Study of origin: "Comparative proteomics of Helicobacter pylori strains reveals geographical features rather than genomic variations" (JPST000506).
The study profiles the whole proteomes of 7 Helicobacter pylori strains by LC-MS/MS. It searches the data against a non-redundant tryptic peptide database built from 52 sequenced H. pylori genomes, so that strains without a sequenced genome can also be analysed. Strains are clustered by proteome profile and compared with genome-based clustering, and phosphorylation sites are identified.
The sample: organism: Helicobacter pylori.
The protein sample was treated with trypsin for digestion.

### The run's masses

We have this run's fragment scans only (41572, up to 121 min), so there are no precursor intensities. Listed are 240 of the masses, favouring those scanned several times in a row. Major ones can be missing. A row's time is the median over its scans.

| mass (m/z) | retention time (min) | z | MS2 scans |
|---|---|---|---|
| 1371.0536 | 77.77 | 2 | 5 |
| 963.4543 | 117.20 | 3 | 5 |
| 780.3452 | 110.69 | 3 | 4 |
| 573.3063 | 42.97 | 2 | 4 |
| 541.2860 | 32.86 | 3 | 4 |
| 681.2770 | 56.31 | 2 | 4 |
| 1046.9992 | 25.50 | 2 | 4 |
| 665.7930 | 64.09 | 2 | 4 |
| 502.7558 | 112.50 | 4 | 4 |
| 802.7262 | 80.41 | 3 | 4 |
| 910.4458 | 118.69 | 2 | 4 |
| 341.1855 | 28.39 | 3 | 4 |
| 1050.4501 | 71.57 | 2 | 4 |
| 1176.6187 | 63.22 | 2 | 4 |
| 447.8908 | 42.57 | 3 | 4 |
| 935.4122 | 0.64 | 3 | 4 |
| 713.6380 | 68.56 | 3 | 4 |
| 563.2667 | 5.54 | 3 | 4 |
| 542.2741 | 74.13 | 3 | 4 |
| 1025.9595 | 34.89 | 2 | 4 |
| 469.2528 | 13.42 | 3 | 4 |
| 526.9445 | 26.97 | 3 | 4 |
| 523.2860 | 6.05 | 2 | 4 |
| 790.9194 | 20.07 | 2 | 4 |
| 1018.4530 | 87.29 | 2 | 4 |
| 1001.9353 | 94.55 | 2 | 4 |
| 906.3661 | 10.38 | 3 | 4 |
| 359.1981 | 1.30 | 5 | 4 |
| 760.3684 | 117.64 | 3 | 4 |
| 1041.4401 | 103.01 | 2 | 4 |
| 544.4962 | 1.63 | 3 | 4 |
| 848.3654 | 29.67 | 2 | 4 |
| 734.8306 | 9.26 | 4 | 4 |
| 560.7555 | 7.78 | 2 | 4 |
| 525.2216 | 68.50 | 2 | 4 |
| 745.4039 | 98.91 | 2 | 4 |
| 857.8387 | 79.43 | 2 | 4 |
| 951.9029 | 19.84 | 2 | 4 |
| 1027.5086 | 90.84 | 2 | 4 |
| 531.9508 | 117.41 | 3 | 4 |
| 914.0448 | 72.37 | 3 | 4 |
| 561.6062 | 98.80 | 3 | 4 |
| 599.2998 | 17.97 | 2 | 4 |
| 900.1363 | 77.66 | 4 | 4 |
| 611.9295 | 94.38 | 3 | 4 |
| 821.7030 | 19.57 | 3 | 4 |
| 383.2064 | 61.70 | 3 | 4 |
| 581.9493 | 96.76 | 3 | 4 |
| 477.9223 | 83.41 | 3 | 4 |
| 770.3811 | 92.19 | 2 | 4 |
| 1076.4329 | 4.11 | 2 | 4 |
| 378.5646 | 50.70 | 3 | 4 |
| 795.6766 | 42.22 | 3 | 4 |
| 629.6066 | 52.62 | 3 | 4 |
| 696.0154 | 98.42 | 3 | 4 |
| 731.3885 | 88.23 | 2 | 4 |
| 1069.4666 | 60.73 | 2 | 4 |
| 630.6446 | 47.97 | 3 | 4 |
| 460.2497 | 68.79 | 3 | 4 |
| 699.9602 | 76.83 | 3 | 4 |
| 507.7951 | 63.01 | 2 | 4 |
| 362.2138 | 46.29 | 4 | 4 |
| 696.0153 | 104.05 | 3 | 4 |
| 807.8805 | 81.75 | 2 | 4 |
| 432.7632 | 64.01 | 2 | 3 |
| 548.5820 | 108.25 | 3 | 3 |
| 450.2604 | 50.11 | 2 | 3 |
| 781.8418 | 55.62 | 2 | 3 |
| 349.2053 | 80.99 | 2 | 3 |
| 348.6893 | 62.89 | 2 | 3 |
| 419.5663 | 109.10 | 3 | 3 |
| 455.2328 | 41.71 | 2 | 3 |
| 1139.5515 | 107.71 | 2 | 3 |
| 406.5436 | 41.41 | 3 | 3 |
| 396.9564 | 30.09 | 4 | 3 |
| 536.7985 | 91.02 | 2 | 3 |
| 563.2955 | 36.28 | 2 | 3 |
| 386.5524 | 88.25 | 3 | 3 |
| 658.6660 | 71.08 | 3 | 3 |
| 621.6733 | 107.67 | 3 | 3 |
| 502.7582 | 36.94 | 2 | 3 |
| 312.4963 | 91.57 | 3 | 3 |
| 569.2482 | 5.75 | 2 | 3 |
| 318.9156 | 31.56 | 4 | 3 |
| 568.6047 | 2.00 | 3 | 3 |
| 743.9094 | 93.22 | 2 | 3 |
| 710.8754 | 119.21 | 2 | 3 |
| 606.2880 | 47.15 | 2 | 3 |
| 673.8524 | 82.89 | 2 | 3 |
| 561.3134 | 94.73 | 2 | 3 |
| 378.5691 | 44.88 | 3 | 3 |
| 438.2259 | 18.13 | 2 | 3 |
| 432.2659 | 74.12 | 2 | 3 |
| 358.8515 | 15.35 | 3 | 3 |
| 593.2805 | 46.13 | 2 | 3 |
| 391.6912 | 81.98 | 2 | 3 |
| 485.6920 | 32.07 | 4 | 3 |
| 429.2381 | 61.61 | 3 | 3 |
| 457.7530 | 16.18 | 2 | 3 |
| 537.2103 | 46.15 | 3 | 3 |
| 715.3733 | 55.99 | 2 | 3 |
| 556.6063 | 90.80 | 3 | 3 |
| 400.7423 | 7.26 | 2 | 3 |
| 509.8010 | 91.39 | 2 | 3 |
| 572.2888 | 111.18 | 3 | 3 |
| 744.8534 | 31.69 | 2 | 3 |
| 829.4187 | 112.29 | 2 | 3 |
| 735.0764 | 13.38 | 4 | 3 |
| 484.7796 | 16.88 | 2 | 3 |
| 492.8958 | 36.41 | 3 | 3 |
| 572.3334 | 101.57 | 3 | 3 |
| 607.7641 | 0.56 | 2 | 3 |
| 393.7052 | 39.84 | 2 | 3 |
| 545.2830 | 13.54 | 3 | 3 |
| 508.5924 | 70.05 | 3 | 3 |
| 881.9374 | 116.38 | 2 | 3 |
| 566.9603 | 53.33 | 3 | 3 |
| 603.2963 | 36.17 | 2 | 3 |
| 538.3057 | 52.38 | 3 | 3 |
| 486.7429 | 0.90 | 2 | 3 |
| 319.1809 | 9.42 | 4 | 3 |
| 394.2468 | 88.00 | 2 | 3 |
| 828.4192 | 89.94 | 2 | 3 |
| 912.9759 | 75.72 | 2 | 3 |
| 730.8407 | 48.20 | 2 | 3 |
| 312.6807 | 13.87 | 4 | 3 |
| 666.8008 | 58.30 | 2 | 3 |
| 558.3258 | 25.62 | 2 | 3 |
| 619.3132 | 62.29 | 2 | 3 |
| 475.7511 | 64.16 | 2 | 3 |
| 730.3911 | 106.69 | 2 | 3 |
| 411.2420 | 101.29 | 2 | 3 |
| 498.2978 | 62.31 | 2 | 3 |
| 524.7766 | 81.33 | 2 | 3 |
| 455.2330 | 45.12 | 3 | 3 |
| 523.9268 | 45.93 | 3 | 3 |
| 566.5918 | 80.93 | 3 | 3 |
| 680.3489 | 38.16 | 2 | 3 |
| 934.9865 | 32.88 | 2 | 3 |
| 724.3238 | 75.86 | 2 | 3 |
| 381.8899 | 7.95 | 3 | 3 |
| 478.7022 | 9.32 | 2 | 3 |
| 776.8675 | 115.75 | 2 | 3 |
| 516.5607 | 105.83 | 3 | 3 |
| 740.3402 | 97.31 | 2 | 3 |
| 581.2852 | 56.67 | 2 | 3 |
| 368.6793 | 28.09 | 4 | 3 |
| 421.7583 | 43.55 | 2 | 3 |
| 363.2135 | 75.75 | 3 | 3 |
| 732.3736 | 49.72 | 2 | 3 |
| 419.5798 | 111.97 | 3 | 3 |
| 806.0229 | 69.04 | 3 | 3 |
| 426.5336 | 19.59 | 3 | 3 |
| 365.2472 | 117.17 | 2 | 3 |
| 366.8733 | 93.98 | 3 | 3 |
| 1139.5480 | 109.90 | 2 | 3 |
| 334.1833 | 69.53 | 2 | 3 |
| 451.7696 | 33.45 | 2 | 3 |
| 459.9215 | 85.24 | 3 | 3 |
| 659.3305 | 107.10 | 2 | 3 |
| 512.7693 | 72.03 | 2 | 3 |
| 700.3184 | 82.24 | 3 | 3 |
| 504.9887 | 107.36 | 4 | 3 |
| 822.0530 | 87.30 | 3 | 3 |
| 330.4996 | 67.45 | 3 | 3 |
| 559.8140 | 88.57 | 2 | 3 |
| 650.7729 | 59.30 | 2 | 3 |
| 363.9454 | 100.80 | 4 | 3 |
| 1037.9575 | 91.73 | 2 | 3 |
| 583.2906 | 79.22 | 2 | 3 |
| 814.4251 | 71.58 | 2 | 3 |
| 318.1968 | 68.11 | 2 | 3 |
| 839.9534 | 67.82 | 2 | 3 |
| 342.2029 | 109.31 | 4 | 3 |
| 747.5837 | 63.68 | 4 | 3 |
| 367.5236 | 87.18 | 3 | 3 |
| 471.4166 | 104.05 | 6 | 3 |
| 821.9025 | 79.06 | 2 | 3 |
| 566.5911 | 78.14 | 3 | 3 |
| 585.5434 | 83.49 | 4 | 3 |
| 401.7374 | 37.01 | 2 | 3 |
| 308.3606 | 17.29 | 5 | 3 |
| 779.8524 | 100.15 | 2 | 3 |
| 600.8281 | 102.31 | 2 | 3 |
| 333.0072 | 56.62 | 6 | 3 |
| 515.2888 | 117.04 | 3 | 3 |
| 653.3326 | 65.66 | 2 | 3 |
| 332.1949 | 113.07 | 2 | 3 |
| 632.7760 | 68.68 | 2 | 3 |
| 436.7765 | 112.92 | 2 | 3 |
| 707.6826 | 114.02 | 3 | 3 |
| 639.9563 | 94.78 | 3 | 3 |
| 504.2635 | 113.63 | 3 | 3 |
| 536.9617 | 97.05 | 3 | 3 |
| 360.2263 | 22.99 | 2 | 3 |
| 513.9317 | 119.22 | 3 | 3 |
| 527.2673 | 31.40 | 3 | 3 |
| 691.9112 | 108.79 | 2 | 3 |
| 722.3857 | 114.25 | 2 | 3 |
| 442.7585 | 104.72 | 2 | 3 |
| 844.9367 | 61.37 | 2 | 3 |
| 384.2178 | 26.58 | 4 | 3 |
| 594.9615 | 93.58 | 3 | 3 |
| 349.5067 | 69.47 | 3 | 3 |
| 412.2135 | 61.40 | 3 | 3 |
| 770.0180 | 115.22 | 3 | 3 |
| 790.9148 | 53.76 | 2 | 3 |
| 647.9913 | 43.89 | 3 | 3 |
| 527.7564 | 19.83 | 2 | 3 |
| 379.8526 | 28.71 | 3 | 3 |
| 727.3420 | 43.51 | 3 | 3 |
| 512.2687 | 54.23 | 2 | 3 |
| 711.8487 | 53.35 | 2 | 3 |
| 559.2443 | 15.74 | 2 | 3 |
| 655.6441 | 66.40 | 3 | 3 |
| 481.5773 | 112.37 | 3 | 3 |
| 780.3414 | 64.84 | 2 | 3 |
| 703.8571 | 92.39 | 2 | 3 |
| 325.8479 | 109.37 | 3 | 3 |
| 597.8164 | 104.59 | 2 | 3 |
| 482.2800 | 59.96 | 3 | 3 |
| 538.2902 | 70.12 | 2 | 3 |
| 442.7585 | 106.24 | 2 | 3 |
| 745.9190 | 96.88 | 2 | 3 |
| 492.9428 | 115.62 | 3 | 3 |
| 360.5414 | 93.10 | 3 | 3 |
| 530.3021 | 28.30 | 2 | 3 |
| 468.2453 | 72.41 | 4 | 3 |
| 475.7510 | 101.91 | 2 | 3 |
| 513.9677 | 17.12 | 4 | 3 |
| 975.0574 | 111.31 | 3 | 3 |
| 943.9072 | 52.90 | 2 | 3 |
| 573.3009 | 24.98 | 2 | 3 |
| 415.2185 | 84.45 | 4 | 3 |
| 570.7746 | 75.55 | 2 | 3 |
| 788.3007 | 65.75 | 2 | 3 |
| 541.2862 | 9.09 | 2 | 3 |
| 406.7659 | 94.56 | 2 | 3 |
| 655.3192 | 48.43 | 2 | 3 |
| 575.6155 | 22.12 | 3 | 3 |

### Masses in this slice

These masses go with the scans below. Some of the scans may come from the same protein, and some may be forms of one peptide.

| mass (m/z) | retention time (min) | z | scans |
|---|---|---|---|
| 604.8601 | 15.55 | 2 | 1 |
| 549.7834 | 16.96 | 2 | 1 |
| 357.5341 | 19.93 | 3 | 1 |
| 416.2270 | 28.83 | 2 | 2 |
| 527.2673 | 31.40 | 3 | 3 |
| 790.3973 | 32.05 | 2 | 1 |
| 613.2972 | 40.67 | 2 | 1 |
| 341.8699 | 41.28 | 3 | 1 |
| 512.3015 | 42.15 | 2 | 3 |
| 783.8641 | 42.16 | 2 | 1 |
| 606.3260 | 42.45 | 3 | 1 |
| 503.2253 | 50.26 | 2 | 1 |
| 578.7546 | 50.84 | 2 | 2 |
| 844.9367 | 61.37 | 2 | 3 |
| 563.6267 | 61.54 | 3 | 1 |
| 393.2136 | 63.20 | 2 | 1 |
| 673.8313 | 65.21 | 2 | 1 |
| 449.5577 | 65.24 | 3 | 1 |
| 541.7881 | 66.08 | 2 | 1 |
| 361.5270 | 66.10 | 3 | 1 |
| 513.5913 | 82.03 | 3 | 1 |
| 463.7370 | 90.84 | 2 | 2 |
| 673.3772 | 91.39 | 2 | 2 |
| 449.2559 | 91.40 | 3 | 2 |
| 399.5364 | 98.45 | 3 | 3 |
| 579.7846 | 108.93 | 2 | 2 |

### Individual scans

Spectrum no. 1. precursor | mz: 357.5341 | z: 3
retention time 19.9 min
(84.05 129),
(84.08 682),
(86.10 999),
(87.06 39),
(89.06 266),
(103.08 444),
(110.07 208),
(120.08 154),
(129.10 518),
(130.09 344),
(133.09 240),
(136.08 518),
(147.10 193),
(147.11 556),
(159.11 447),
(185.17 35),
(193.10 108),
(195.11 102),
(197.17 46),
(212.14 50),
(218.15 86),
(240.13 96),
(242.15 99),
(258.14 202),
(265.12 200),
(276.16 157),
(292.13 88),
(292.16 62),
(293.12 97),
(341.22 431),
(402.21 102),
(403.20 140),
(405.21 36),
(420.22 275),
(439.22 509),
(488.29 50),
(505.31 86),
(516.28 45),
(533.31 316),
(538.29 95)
Putative peptide: KYQLVYEK
Confidence in the match: firm, 99%
Protein: DUF5644 domain-containing protein (F7218_01720, A0A7K1NYY0)
Assignments:
84.05 immonium E-18
84.08 immonium K-17
86.10 immonium L/I
129.10 y1-18
130.09 y1-17
136.08 immonium Y
147.11 y1
242.15 int QL
258.14 y2-18
265.12 int YE-28
276.16 y2
292.13 int YQ
292.16 b2
293.12 int YE
341.22 int QLV
402.21 b3-18
403.20 b3-17
420.22 b3
439.22 y3
516.28 b4-17
533.31 b4
538.29 y4

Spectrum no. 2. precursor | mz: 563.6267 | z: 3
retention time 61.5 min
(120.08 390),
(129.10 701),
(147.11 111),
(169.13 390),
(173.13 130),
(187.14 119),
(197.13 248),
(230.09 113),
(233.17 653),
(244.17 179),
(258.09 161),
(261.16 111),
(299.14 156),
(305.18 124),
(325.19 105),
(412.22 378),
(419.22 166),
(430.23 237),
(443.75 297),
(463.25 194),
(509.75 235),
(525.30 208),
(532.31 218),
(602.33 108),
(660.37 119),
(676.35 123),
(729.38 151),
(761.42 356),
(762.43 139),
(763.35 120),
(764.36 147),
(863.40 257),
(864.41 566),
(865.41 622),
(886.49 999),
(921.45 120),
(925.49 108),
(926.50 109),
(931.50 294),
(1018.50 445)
Putative peptide: LSQTIQPC[Carbamidomethyl]TQLNASK
Confidence in the match: firm, 99%
Protein: Alginate lyase (B0X41_04290, A0AB36KFL6)
Assignments:
129.10 y1-18
147.11 y1
173.13 a2
305.18 y3
412.22 b4-18
419.22 y4
430.23 b4
509.75 y9^2
525.30 b5-18
532.31 y5
660.37 y6
761.42 y7
921.45 y8
1018.50 y9

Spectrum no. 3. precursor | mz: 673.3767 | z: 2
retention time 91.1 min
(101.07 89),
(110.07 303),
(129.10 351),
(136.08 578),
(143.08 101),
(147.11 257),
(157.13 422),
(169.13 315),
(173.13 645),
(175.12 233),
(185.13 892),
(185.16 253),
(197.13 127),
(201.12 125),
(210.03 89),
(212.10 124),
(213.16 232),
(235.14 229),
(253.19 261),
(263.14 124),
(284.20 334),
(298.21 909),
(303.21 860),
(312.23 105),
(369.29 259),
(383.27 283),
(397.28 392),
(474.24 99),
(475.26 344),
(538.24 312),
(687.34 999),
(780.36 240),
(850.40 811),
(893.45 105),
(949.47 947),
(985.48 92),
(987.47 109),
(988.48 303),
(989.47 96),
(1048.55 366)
Putative peptide: IALVVYPDGDKR
Confidence in the match: firm, 99%
Protein: Large ribosomal subunit protein uL2 (rplB, P56030)
Assignments:
136.08 immonium Y
157.13 a2
175.12 y1
185.13 b2
185.16 int LV-28
213.16 int LV
235.14 int VY-28
263.14 int VY
284.20 int ALV
298.21 b3
303.21 y2
312.23 int LVV
369.29 a4
383.27 int ALVV
397.28 b4
475.26 y4
687.34 y6
850.40 y7
949.47 y8
1048.55 y9

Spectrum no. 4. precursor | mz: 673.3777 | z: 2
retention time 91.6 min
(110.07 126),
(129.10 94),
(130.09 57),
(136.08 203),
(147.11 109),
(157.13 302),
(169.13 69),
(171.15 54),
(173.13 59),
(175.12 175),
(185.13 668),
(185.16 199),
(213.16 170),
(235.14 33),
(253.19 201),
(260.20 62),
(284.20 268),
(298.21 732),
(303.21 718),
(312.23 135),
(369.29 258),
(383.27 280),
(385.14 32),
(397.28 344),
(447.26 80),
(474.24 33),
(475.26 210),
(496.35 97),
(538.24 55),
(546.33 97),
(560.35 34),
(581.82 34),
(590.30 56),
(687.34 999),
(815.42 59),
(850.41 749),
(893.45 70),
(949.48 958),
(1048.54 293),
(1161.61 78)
The same precursor as scan 3. Recurring here: that scan's b4, y1, y2, y4, y6, y7, y8 and y9.
Putative peptide: IALVVYPDGDKR
Confidence in the match: firm, 99%
Protein: Large ribosomal subunit protein uL2 (rplB, P56030)
Assignments:
136.08 immonium Y
157.13 a2
175.12 y1
185.13 b2
185.16 int LV-28
213.16 int LV
284.20 int ALV
298.21 b3
303.21 y2
312.23 int LVV
369.29 a4
383.27 int ALVV
385.14 int PDGD
397.28 b4
475.26 y4
496.35 b5
590.30 y5
687.34 y6
850.41 y7
949.48 y8
1048.54 y9

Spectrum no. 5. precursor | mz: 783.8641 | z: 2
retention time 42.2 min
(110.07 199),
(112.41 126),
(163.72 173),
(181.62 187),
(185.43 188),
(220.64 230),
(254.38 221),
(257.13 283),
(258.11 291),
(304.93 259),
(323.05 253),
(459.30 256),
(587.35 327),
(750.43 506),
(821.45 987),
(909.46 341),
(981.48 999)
Putative peptide: EAEQQC[Carbamidomethyl]AYQALQK
Confidence in the match: good, 90%
Protein: Ribonuclease 3 (rnc, P56118)
Assignments:
257.13 int QQ
258.11 int EQ
459.30 y4
587.35 y5
750.43 y6
821.45 y7
981.48 y8

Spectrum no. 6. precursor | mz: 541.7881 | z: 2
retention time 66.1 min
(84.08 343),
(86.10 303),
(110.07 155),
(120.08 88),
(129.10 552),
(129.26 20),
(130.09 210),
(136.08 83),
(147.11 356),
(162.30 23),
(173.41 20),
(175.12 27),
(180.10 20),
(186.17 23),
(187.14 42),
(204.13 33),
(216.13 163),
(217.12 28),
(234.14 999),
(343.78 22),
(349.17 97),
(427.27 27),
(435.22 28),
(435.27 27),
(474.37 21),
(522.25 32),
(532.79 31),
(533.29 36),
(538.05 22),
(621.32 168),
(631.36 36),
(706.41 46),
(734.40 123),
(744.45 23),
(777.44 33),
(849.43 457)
Putative peptide: RFMSVLDSK
Confidence in the match: firm, 99%
Protein: Large ribosomal subunit protein uL2 (rplB, P56030)
Assignments:
84.08 immonium K-17
86.10 immonium L/I
120.08 immonium F
129.10 y1-18
130.09 y1-17
147.11 y1
216.13 y2-18
217.12 y2-17
234.14 y2
349.17 y3
435.22 b3
522.25 b4
621.32 b5
706.41 a6
734.40 b6
849.43 b7

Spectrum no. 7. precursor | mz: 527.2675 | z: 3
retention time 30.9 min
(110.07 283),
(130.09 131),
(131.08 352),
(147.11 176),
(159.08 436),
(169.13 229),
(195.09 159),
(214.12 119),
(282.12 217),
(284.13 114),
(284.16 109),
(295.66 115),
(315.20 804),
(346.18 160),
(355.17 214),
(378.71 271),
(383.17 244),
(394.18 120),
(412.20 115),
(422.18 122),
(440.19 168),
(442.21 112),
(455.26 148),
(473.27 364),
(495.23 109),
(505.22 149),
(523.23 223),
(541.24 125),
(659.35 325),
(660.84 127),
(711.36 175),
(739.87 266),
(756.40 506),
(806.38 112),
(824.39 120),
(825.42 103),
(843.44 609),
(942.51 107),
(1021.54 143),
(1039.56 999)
Putative peptide: TGTSGHPVSPWGTPAK
Confidence in the match: firm, 99%
Protein: Large ribosomal subunit protein uL2 (rplB, P56030)
Assignments:
110.07 immonium H
130.09 y1-17
131.08 a2
147.11 y1
159.08 b2
195.09 int GH
282.12 int SGH
284.16 int PVS
315.20 y3
378.71 y7^2
383.17 int TSGH
442.21 int PWGT
455.26 y5-18
473.27 y5
523.23 b6-18
541.24 b6
659.35 y6
660.84 y13^2
711.36 y14^2
739.87 y15^2
756.40 y7
806.38 b9-18
824.39 b9
825.42 y8-18
843.44 y8
942.51 y9
1021.54 y10-18
1039.56 y10

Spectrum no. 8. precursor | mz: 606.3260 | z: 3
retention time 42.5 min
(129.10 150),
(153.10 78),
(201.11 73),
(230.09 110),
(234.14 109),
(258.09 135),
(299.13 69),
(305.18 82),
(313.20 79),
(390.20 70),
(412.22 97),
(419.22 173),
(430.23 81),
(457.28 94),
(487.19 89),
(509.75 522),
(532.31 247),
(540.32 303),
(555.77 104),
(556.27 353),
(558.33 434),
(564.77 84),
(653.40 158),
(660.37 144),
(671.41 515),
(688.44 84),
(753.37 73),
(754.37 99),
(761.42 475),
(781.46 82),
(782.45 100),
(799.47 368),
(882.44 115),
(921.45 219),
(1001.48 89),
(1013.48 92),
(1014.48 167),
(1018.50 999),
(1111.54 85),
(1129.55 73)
Relative to scan 2, this peptide measures about 128.10 Da heavier. Recurring here: that scan's y3, y4, y5, y6, y7, y8, y9 and y9^2. Shifted by that mass: that scan's b4 to 558.33 (b5 here).
Putative peptide: KLSQTIQPC[Carbamidomethyl]TQLNASK
Confidence in the match: firm, 99%
Protein: Alginate lyase (B0X41_04290, A0AB36KFL6)
Assignments:
129.10 y1-18
230.09 int PC[Carbamidomethyl]-28
234.14 y2
258.09 int PC[Carbamidomethyl]
305.18 y3
419.22 y4
430.23 int LSQT
457.28 b4
487.19 int QPC[Carbamidomethyl]T
509.75 y9^2
532.31 y5
540.32 b5-18
558.33 b5
564.77 y10-18^2
653.40 b6-18
660.37 y6
671.41 b6
761.42 y7
781.46 b7-18
782.45 b7-17
799.47 b7
921.45 y8
1001.48 y9-17
1018.50 y9

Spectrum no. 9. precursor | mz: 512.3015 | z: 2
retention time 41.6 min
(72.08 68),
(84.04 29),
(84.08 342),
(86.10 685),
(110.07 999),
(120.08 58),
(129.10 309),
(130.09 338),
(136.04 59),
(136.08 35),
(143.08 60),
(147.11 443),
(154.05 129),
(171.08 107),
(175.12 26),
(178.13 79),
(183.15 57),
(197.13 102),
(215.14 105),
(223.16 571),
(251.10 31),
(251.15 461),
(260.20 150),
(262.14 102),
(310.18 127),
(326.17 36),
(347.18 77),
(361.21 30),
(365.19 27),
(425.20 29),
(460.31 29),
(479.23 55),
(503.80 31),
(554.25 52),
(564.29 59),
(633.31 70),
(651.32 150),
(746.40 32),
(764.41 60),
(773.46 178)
Putative peptide: HLNAQSLLK
Confidence in the match: firm, 99%
Protein: DUF5644 domain-containing protein (F7218_01720, A0A7K1NYY0)
Assignments:
84.04 immonium Q-17
84.08 immonium K-17
86.10 immonium L/I
110.07 immonium H
129.10 y1-18
130.09 y1-17
147.11 y1
223.16 a2
251.15 b2
260.20 y2
326.17 b6^2
347.18 b3-18
365.19 b3
460.31 y4
503.80 parent-17^2
564.29 b5
633.31 b6-18
651.32 b6
746.40 b7-18
764.41 b7
773.46 y7

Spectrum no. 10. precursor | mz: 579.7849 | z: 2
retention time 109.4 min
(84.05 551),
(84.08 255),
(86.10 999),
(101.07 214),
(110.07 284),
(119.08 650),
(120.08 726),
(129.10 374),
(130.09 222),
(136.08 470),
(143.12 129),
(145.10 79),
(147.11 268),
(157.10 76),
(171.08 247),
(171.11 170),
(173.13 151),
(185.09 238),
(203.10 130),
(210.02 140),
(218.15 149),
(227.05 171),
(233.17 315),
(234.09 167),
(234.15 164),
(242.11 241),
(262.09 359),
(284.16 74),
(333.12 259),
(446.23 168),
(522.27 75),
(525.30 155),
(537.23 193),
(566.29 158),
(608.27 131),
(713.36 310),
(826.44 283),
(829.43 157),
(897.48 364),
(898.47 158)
Putative peptide: TC[Carbamidomethyl]ALFNAYAK
Confidence in the match: firm, 99%
Protein: DUF5644 domain-containing protein (F7218_01720, A0A7K1NYY0)
Assignments:
84.08 immonium K-17
86.10 immonium L/I
120.08 immonium F
129.10 y1-18
130.09 y1-17
136.08 immonium Y
147.11 y1
218.15 y2
234.09 a2
262.09 b2
333.12 b3
566.29 y5
713.36 y6
826.44 y7
897.48 y8

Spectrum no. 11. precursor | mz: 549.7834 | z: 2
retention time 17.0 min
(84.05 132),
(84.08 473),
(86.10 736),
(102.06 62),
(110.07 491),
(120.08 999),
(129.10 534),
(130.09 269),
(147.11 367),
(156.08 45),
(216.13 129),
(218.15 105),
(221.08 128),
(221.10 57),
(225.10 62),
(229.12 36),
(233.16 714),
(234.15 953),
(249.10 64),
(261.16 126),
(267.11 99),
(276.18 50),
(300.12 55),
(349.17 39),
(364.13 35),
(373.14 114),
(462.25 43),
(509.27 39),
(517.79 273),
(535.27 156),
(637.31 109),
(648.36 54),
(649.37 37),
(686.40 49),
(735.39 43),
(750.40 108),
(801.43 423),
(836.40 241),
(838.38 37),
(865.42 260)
Compared with scan 6, the neutral mass is about 15.99 Da heavier. Shared peaks include scan 6's y1, y2 and y3. Moved by the same mass: that scan's b5 to 637.31, b6 to 750.40, b7 to 865.42.
Putative peptide: RFM[Oxidation]SVLDSK
Confidence in the match: firm, 99%
Protein: Large ribosomal subunit protein uL2 (rplB, P56030)
Assignments:
84.08 immonium K-17
86.10 immonium L/I
120.08 immonium F
129.10 y1-18
130.09 y1-17
147.11 y1
216.13 y2-18
229.12 int LD
234.15 y2
276.18 a2
349.17 y3
462.25 y4
517.79 parent-64^2
637.31 b5
648.36 y6
686.40 b6-64
750.40 b6
801.43 b7-64
865.42 b7

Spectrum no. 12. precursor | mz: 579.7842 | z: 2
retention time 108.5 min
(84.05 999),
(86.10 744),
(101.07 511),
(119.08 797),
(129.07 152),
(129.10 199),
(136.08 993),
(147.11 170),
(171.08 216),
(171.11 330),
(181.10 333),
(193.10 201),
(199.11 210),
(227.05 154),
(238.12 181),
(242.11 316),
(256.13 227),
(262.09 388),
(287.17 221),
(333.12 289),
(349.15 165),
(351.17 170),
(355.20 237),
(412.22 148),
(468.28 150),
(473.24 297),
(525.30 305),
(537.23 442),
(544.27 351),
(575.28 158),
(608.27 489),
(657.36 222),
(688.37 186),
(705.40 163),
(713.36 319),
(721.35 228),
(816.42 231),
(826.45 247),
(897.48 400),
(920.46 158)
Same precursor as scan 10. Shared peaks include that scan's b2, b3, y1, y6, y7 and y8.
Putative peptide: TC[Carbamidomethyl]ALFNAYAK
Confidence in the match: good, 90%
Protein: DUF5644 domain-containing protein (F7218_01720, A0A7K1NYY0)
Assignments:
86.10 immonium L/I
129.10 y1-18
136.08 immonium Y
147.11 y1
262.09 b2
333.12 b3
349.15 int NAY
713.36 y6
826.45 y7
897.48 y8
Apparently also in the isolation window: IPSAVGYQPTLAGEM[Oxidation]GK/3 at m/z 578.96, with y3 351.17, b5 468.28, b6 525.30, y5 537.23, y6 608.27, b7 688.37, y7 721.35, b8 816.42

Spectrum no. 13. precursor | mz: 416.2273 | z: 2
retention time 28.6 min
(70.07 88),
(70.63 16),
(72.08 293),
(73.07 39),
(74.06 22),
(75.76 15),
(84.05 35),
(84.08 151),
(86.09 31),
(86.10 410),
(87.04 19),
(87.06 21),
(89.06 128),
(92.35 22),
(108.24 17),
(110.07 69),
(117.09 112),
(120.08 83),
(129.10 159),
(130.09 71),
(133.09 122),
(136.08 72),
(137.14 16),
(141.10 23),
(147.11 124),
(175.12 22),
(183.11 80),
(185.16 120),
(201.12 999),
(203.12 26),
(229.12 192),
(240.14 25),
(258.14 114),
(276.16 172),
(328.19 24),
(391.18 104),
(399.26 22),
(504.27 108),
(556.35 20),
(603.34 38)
Putative peptide: DLVIDEK
Confidence in the match: firm, 99%
Protein: DUF5644 domain-containing protein (F7218_01720, A0A7K1NYY0)
Assignments:
72.08 immonium V
84.05 immonium E-18
84.08 immonium K-17
86.10 immonium L/I
129.10 y1-18
130.09 y1-17
147.11 y1
201.12 a2
229.12 b2
258.14 y2-18
276.16 y2
328.19 b3
391.18 y3
504.27 y4
603.34 y5

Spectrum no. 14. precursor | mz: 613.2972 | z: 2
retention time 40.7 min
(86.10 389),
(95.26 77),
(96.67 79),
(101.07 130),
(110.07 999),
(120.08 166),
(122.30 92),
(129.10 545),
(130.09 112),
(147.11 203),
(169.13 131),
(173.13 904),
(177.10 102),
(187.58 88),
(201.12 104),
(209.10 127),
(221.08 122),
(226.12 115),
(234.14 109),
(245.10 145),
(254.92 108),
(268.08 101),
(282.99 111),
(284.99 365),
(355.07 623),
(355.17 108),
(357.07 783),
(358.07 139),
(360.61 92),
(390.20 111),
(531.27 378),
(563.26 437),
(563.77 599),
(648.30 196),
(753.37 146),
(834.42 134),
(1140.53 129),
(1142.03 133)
Putative peptide: no confident match

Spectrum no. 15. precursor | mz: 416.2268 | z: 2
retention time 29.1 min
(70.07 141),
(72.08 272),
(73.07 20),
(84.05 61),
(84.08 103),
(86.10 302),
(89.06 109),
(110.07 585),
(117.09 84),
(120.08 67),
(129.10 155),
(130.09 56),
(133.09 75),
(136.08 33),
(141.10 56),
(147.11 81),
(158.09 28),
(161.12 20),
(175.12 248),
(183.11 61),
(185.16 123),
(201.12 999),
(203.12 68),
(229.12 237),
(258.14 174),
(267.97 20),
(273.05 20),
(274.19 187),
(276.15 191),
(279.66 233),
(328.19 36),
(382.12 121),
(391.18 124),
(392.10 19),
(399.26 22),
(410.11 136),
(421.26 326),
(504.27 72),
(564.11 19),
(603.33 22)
The same precursor as scan 13. Shared peaks include that scan's b2, b3, y1, y2, y3, y4 and y5.
Putative peptide: DLVIDEK
Confidence in the match: firm, 99%
Protein: DUF5644 domain-containing protein (F7218_01720, A0A7K1NYY0)
Assignments:
72.08 immonium V
84.05 immonium E-18
84.08 immonium K-17
86.10 immonium L/I
129.10 y1-18
130.09 y1-17
147.11 y1
201.12 a2
229.12 b2
258.14 y2-18
276.15 y2
328.19 b3
391.18 y3
504.27 y4
603.33 y5

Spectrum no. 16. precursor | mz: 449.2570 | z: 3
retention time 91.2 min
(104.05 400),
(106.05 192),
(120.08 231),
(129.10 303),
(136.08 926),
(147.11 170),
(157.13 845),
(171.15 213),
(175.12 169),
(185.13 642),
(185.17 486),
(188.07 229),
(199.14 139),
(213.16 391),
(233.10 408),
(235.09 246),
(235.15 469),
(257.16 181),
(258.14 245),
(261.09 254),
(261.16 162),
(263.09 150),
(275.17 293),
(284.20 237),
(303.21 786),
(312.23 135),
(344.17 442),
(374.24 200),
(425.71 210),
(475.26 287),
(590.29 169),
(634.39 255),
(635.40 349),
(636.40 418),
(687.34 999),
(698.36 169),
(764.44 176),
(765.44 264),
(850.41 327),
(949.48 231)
The same neutral mass as scan 4, in a different charge state and at about the same time. Shared peaks include that scan's b2, y1, y2, y4, y5, y6, y7 and y8.
Putative peptide: IALVVYPDGDKR
Confidence in the match: good, 90%
Protein: Large ribosomal subunit protein uL2 (rplB, P56030)
Assignments:
136.08 immonium Y
157.13 a2
171.15 int VV-28
175.12 y1
185.13 b2
185.17 int LV-28
199.14 int VV
213.16 int LV
284.20 int ALV
303.21 y2
312.23 int LVV
344.17 y6^2
425.71 y7^2
475.26 y4
590.29 y5
687.34 y6
850.41 y7
949.48 y8

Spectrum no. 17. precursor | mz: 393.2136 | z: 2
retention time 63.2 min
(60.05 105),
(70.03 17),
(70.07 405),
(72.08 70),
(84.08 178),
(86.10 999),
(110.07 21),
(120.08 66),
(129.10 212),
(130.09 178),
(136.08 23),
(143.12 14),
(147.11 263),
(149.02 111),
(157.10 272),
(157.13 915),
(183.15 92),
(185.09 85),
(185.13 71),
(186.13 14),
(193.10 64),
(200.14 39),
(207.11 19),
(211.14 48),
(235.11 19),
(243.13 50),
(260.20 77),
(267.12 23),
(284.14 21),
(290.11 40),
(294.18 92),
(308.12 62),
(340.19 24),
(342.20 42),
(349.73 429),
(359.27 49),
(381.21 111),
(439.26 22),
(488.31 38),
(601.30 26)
Putative peptide: ALGYSFK
Confidence in the match: good, 85%
Alternatives: another sequence or form - speculative, 15%
Protein: Ribonuclease 3 (rnc, P56118)
Assignments:
60.05 immonium S
84.08 immonium K-17
86.10 immonium L/I
120.08 immonium F
129.10 y1-18
130.09 y1-17
136.08 immonium Y
147.11 y1
157.13 a2
185.13 b2
207.11 int SF-28
235.11 int SF
290.11 int GYS-18
294.18 y2
308.12 int GYS
381.21 y3
601.30 y5

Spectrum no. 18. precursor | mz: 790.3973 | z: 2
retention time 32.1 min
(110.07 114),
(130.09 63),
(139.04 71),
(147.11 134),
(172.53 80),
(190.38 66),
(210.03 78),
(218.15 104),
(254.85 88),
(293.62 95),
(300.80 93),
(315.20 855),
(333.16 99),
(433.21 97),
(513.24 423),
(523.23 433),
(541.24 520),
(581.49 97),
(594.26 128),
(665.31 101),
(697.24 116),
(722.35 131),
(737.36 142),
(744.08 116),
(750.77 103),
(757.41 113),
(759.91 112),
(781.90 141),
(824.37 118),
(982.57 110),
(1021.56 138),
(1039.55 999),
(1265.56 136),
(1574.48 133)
Same neutral mass as scan 7, in a different charge state. Shared peaks include that scan's b6, y1, y3 and y10.
Putative peptide: TGTSGHPVSPWGTPAK
Confidence in the match: good, 90%
Protein: Large ribosomal subunit protein uL2 (rplB, P56030)
Assignments:
110.07 immonium H
130.09 y1-17
147.11 y1
218.15 y2
315.20 y3
513.24 a6
523.23 b6-18
541.24 b6
737.36 b8
1021.56 y10-18
1039.55 y10

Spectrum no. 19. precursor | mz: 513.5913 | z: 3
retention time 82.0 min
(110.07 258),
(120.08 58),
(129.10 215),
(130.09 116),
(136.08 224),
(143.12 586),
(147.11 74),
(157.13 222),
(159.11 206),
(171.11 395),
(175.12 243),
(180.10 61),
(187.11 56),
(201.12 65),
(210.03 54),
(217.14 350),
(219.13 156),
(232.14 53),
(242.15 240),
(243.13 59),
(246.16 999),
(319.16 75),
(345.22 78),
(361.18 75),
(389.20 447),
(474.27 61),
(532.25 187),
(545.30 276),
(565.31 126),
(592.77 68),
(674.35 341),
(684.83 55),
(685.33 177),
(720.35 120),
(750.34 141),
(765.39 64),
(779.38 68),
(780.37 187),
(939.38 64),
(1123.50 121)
Putative peptide: VAAIEYDPYRN[Deamidated]AR
Confidence in the match: firm, 99%
Protein: Large ribosomal subunit protein uL2 (rplB, P56030)
Assignments:
136.08 immonium Y
143.12 a2
171.11 b2
175.12 y1
242.15 b3
243.13 int IE
246.16 y2
361.18 y3
389.20 y6^2
532.25 int DPYR
592.77 y9^2
684.83 y11^2
720.35 y12^2

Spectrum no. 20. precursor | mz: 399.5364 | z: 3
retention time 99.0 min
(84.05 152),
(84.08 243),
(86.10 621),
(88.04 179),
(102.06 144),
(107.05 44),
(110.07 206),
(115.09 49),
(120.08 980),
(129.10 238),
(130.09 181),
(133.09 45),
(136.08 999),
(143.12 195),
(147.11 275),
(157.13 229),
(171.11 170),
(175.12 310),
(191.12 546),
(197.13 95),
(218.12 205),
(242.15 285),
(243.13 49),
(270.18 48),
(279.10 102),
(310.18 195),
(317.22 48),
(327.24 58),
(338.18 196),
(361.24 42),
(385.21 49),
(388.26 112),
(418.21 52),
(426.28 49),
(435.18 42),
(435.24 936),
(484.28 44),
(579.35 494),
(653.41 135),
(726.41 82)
Relative to scan 19, the neutral mass is about 342.16 Da lighter. Recurring here: scan 19's b2, b3 and y1. Moved by the same mass, divided by the ion's charge: scan 19's y6^2 to 218.12 (y3^2 here).
Putative peptide: VAAIEYDPYR
Confidence in the match: firm, 99%
Protein: Large ribosomal subunit protein uL2 (rplB, P56030)
Assignments:
84.05 immonium E-18
86.10 immonium L/I
88.04 immonium D
102.06 immonium E
136.08 immonium Y
143.12 a2
171.11 b2
175.12 y1
218.12 y3^2
242.15 b3
243.13 int IE
279.10 int YD
338.18 y2
385.21 int AAIE
418.21 y3-17
435.24 y3
484.28 b5

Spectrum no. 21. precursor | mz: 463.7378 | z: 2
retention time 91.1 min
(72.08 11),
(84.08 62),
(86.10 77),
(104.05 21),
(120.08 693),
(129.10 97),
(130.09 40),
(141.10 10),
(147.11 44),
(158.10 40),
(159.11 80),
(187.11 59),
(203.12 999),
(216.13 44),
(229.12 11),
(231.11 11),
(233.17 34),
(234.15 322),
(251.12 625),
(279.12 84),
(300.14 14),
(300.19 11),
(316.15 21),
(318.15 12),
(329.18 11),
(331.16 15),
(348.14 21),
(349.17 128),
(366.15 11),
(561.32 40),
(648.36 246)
Compared with scan 6, this peptide measures about 156.10 Da lighter. The peaks in common include scan 6's y1, y2 and y3. Moved by the same mass: that scan's b3 to 279.12 (b2 here), b4 to 366.15 (b3 here).
Putative peptide: FMSVLDSK
Confidence in the match: firm, 99%
Protein: Large ribosomal subunit protein uL2 (rplB, P56030)
Assignments:
72.08 immonium V
84.08 immonium K-17
86.10 immonium L/I
104.05 immonium M
120.08 immonium F
129.10 y1-18
130.09 y1-17
147.11 y1
159.11 int SV-28
187.11 int SV
216.13 y2-18
229.12 int LD
234.15 y2
251.12 a2
279.12 b2
300.14 int MSV-18
300.19 int SVL
316.15 int LDS
318.15 int MSV
331.16 y3-18
348.14 b3-18
349.17 y3
366.15 b3
561.32 y5
648.36 y6

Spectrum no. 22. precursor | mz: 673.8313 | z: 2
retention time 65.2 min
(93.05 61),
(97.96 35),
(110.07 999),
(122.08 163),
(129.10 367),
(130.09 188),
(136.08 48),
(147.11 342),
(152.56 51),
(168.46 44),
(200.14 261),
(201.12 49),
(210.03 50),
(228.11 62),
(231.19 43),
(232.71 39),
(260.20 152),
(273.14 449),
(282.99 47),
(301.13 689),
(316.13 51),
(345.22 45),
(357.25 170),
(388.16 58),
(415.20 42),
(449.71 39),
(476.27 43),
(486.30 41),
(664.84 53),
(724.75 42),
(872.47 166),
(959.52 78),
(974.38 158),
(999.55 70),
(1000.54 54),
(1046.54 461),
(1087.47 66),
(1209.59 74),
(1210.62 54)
Putative peptide: HYSSPSADELLK
Confidence in the match: firm, 99%
Protein: Alginate lyase (B0X41_04290, A0AB36KFL6)
Assignments:
110.07 immonium H
129.10 y1-18
130.09 y1-17
136.08 immonium Y
147.11 y1
260.20 y2
273.14 a2
301.13 b2
388.16 b3
664.84 parent-18^2
872.47 y8
959.52 y9
974.38 b9
1046.54 y10
1087.47 b10
1209.59 y11

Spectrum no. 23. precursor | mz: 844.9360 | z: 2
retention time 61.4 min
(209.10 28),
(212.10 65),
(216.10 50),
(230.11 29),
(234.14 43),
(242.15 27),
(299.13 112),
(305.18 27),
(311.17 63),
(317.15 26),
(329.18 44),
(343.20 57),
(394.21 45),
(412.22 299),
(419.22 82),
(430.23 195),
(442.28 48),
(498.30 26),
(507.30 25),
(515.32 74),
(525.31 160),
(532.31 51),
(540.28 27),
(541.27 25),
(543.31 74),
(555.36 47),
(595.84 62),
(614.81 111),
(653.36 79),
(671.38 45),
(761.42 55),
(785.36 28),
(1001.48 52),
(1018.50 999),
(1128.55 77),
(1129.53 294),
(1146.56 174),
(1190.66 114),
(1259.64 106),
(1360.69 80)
The same neutral mass as scan 2, at another charge and at about the same time. The peaks in common include that scan's b4, y3, y4, y5, y7 and y9.
Putative peptide: LSQTIQPC[Carbamidomethyl]TQLNASK
Confidence in the match: firm, 99%
Protein: Alginate lyase (B0X41_04290, A0AB36KFL6)
Assignments:
212.10 int QT-18
216.10 int SQ
230.11 int QT
234.14 y2
242.15 int IQ
299.13 int SQT-18
305.18 y3
311.17 b3-18
317.15 int SQT
329.18 b3
343.20 int QTI
412.22 b4-18
419.22 y4
430.23 b4
515.32 a5
525.31 b5-18
532.31 y5
543.31 b5
653.36 b6-18
671.38 b6
761.42 y7
1001.48 y9-17
1018.50 y9
1128.55 y10-18
1129.53 y10-17
1146.56 y10
1259.64 y11
1360.69 y12

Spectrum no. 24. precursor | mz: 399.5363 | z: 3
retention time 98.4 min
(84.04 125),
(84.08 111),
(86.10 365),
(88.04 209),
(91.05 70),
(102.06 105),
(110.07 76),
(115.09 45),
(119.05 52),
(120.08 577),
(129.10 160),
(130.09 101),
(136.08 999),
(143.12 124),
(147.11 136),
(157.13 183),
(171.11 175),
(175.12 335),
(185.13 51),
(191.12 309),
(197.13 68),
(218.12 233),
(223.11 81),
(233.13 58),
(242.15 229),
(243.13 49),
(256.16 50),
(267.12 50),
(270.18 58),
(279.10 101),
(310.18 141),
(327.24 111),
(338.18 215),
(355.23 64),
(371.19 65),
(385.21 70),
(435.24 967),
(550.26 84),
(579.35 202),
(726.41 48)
Same precursor as scan 20. Shared peaks include scan 20's b2, b3, y1, y2, y3 and y3^2.
Putative peptide: VAAIEYDPYR
Confidence in the match: firm, 99%
Protein: Large ribosomal subunit protein uL2 (rplB, P56030)
Assignments:
84.04 immonium E-18
86.10 immonium L/I
88.04 immonium D
102.06 immonium E
136.08 immonium Y
143.12 a2
157.13 int AI-28
171.11 b2
175.12 y1
185.13 int AI
218.12 y3^2
242.15 b3
243.13 int IE
256.16 int AAI
279.10 int YD
327.24 a4
338.18 y2
355.23 b4
385.21 int AAIE
435.24 y3
550.26 y4

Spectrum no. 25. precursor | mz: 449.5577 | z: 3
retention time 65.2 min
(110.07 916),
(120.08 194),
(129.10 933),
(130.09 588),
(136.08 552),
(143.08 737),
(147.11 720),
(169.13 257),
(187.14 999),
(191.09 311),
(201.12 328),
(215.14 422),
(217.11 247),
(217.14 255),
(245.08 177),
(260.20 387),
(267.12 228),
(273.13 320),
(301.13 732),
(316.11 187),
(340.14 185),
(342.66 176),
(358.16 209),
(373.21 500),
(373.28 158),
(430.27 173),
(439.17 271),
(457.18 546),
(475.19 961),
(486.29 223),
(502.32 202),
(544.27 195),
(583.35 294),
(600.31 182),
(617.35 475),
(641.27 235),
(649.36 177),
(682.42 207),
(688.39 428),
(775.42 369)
Same neutral mass as scan 22, at another charge and at about the same time. Recurring here: that scan's b2, y1 and y2.
Putative peptide: HYSSPSADELLK
Confidence in the match: firm, 99%
Protein: Alginate lyase (B0X41_04290, A0AB36KFL6)
Assignments:
110.07 immonium H
129.10 y1-18
130.09 y1-17
136.08 immonium Y
147.11 y1
187.14 y3^2
245.08 int DE
260.20 y2
273.13 a2
301.13 b2
316.11 int ADE
358.16 int DEL
373.28 y3
457.18 b4-18
475.19 b4
502.32 y4
617.35 y5
641.27 b6-18
688.39 y6
775.42 y7
Apparently also in the isolation window: TIVPLPEK/2 at m/z 448.78, with b2 215.14, y3 373.21, y4 486.29, y5 583.35, y6 682.42

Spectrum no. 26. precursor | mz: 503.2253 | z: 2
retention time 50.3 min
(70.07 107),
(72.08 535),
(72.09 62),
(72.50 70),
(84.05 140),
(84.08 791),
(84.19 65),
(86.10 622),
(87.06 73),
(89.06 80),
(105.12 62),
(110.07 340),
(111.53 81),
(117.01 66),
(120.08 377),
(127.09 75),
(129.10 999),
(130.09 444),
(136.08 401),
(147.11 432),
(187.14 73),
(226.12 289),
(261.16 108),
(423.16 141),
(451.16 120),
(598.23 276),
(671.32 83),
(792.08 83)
Putative peptide: [Gln->pyro-Glu]-QSDHFFNK
Confidence in the match: firm, 99%
Protein: DUF5644 domain-containing protein (F7218_01720, A0A7K1NYY0)
Assignments:
84.05 a1
84.08 immonium K-17
87.06 immonium N
110.07 immonium H
120.08 immonium F
129.10 y1-18
130.09 y1-17
147.11 y1
261.16 y2
423.16 a4
451.16 b4
598.23 b5

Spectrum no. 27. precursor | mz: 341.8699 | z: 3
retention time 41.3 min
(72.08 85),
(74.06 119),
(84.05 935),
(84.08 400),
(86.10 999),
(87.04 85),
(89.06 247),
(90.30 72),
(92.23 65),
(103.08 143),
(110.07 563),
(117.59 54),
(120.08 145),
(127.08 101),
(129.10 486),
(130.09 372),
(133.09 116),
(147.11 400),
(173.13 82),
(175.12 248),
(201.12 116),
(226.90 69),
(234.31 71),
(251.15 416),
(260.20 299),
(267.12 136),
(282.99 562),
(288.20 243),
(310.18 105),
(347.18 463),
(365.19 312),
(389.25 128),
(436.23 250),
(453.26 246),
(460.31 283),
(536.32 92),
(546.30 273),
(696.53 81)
The same neutral mass as scan 9, at another charge and at about the same time. Recurring here: that scan's b2, b3, y1, y2 and y4.
Putative peptide: HLNAQSLLK
Confidence in the match: firm, 99%
Protein: DUF5644 domain-containing protein (F7218_01720, A0A7K1NYY0)
Assignments:
74.06 y1^2
84.05 immonium Q-17
84.08 immonium K-17
86.10 immonium L/I
110.07 immonium H
129.10 y1-18
130.09 y1-17
147.11 y1
173.13 int SL-28
201.12 int SL
251.15 b2
260.20 y2
347.18 b3-18
365.19 b3
436.23 b4
460.31 y4

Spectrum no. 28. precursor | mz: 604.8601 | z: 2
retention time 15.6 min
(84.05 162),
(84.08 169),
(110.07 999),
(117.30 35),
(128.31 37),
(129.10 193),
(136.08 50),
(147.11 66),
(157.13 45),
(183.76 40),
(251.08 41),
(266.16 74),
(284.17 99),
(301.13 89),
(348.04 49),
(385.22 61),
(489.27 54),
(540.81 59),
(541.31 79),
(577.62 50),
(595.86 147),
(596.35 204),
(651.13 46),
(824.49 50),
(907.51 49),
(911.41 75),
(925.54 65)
Putative peptide: RLLEQALTHK
Confidence in the match: good, 90%
Protein: Ribonuclease 3 (rnc, P56118)
Assignments:
84.05 immonium E-18
84.08 immonium K-17
110.07 immonium H
129.10 y1-18
147.11 y1
266.16 y2-18
284.17 y2
385.22 y3
595.86 parent-18^2
596.35 parent-17^2
824.49 b7
925.54 b8

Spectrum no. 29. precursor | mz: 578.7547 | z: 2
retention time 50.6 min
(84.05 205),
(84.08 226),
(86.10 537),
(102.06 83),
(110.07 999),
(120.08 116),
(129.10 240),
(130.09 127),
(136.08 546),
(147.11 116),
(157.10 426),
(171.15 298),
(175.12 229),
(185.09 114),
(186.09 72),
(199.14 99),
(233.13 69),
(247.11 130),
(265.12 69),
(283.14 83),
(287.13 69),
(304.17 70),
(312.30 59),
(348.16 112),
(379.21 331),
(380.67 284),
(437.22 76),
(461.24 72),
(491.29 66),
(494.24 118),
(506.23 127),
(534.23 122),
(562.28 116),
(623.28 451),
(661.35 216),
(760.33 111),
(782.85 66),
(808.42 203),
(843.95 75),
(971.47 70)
Putative peptide: [Gln->pyro-Glu]-QGDLHEDGFR
Confidence in the match: firm, 99%
Protein: Alginate lyase (B0X41_04290, A0AB36KFL6)
Assignments:
84.05 a1
86.10 immonium L/I
102.06 immonium E
110.07 immonium H
120.08 immonium F
175.12 y1
379.21 y3
380.67 y6^2
437.22 y7^2
494.24 y4
506.23 a5
534.23 b5
623.28 y5

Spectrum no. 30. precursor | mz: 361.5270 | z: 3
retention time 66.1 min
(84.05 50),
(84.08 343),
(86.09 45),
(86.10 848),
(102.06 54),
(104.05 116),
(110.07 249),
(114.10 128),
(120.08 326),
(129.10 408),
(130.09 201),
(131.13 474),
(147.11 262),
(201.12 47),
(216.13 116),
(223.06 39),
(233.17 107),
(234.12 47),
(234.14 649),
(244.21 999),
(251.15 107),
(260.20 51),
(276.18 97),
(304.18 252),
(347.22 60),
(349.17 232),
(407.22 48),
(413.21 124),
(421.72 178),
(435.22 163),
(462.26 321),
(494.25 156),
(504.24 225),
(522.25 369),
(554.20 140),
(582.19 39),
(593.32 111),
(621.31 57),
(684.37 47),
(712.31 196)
Same neutral mass as scan 6, in a different charge state and at about the same time. The peaks in common include that scan's b3, b4, b5, y1, y2 and y3.
Putative peptide: RFMSVLDSK
Confidence in the match: firm, 99%
Protein: Large ribosomal subunit protein uL2 (rplB, P56030)
Assignments:
84.08 immonium K-17
86.10 immonium L/I
104.05 immonium M
120.08 immonium F
129.10 y1-18
130.09 y1-17
147.11 y1
216.13 y2-18
234.14 y2
276.18 a2
304.18 b2
349.17 y3
407.22 a3
435.22 b3
462.26 y4
494.25 a4
504.24 b4-18
522.25 b4
593.32 a5
621.31 b5

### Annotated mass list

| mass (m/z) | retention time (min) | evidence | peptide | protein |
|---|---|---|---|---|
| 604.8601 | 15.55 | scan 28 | RLLEQALTHK | rnc |
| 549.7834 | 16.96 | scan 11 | RFM[Oxidation]SVLDSK | rplB |
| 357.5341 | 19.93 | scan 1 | KYQLVYEK | DUF5644 domain-containing protein (A0A7K1NYY0) |
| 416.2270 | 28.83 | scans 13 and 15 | DLVIDEK | DUF5644 domain-containing protein (A0A7K1NYY0) |
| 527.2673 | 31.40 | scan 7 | TGTSGHPVSPWGTPAK | rplB |
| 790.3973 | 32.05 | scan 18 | TGTSGHPVSPWGTPAK | rplB |
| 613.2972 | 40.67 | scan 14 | unknown | - |
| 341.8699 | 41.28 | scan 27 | HLNAQSLLK | DUF5644 domain-containing protein (A0A7K1NYY0) |
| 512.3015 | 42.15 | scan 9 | HLNAQSLLK | DUF5644 domain-containing protein (A0A7K1NYY0) |
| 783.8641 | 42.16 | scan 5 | EAEQQC[Carbamidomethyl]AYQALQK | rnc |
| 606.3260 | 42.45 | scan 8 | KLSQTIQPC[Carbamidomethyl]TQLNASK | Alginate lyase (A0AB36KFL6) |
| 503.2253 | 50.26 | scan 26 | [Gln->pyro-Glu]-QSDHFFNK | DUF5644 domain-containing protein (A0A7K1NYY0) |
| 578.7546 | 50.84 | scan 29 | [Gln->pyro-Glu]-QGDLHEDGFR | Alginate lyase (A0AB36KFL6) |
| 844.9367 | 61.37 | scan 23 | LSQTIQPC[Carbamidomethyl]TQLNASK | Alginate lyase (A0AB36KFL6) |
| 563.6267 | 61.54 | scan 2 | LSQTIQPC[Carbamidomethyl]TQLNASK | Alginate lyase (A0AB36KFL6) |
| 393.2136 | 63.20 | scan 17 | ALGYSFK | rnc |
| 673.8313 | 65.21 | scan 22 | HYSSPSADELLK | Alginate lyase (A0AB36KFL6) |
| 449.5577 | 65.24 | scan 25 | HYSSPSADELLK | Alginate lyase (A0AB36KFL6) |
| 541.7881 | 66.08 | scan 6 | RFMSVLDSK | rplB |
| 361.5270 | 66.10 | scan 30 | RFMSVLDSK | rplB |
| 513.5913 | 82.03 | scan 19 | VAAIEYDPYRN[Deamidated]AR | rplB |
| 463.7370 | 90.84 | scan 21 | FMSVLDSK | rplB |
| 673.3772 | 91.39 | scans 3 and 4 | IALVVYPDGDKR | rplB |
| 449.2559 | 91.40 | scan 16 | IALVVYPDGDKR | rplB |
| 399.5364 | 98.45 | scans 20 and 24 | VAAIEYDPYR | rplB |
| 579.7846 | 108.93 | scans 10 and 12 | TC[Carbamidomethyl]ALFNAYAK | DUF5644 domain-containing protein (A0A7K1NYY0) |

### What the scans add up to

- Scans 1, 9, 10, 12, 13, 15, 26 and 27: 5 peptides of DUF5644 domain-containing protein (F7218_01720, A0A7K1NYY0). These scans cover residues 91-97, 234-252, 338-345 and 381-388 of its 495 residues.
- Scans 2, 8, 22, 23, 25 and 29: 4 peptides of Alginate lyase (B0X41_04290, A0AB36KFL6). These scans cover residues 44-59 and 304-325 of its 331 residues.
- Scans 3, 4, 6, 7, 11, 16, 18, 19, 20, 21, 24 and 30: 6 peptides of Large ribosomal subunit protein uL2 (rplB, P56030). These scans cover residues 14-22, 78-102 and 240-255 of its 276 residues.
- Scans 5, 17 and 28: 3 peptides of Ribonuclease 3 (rnc, P56118). These scans cover residues 24-30, 33-42 and 222-234 of its 239 residues.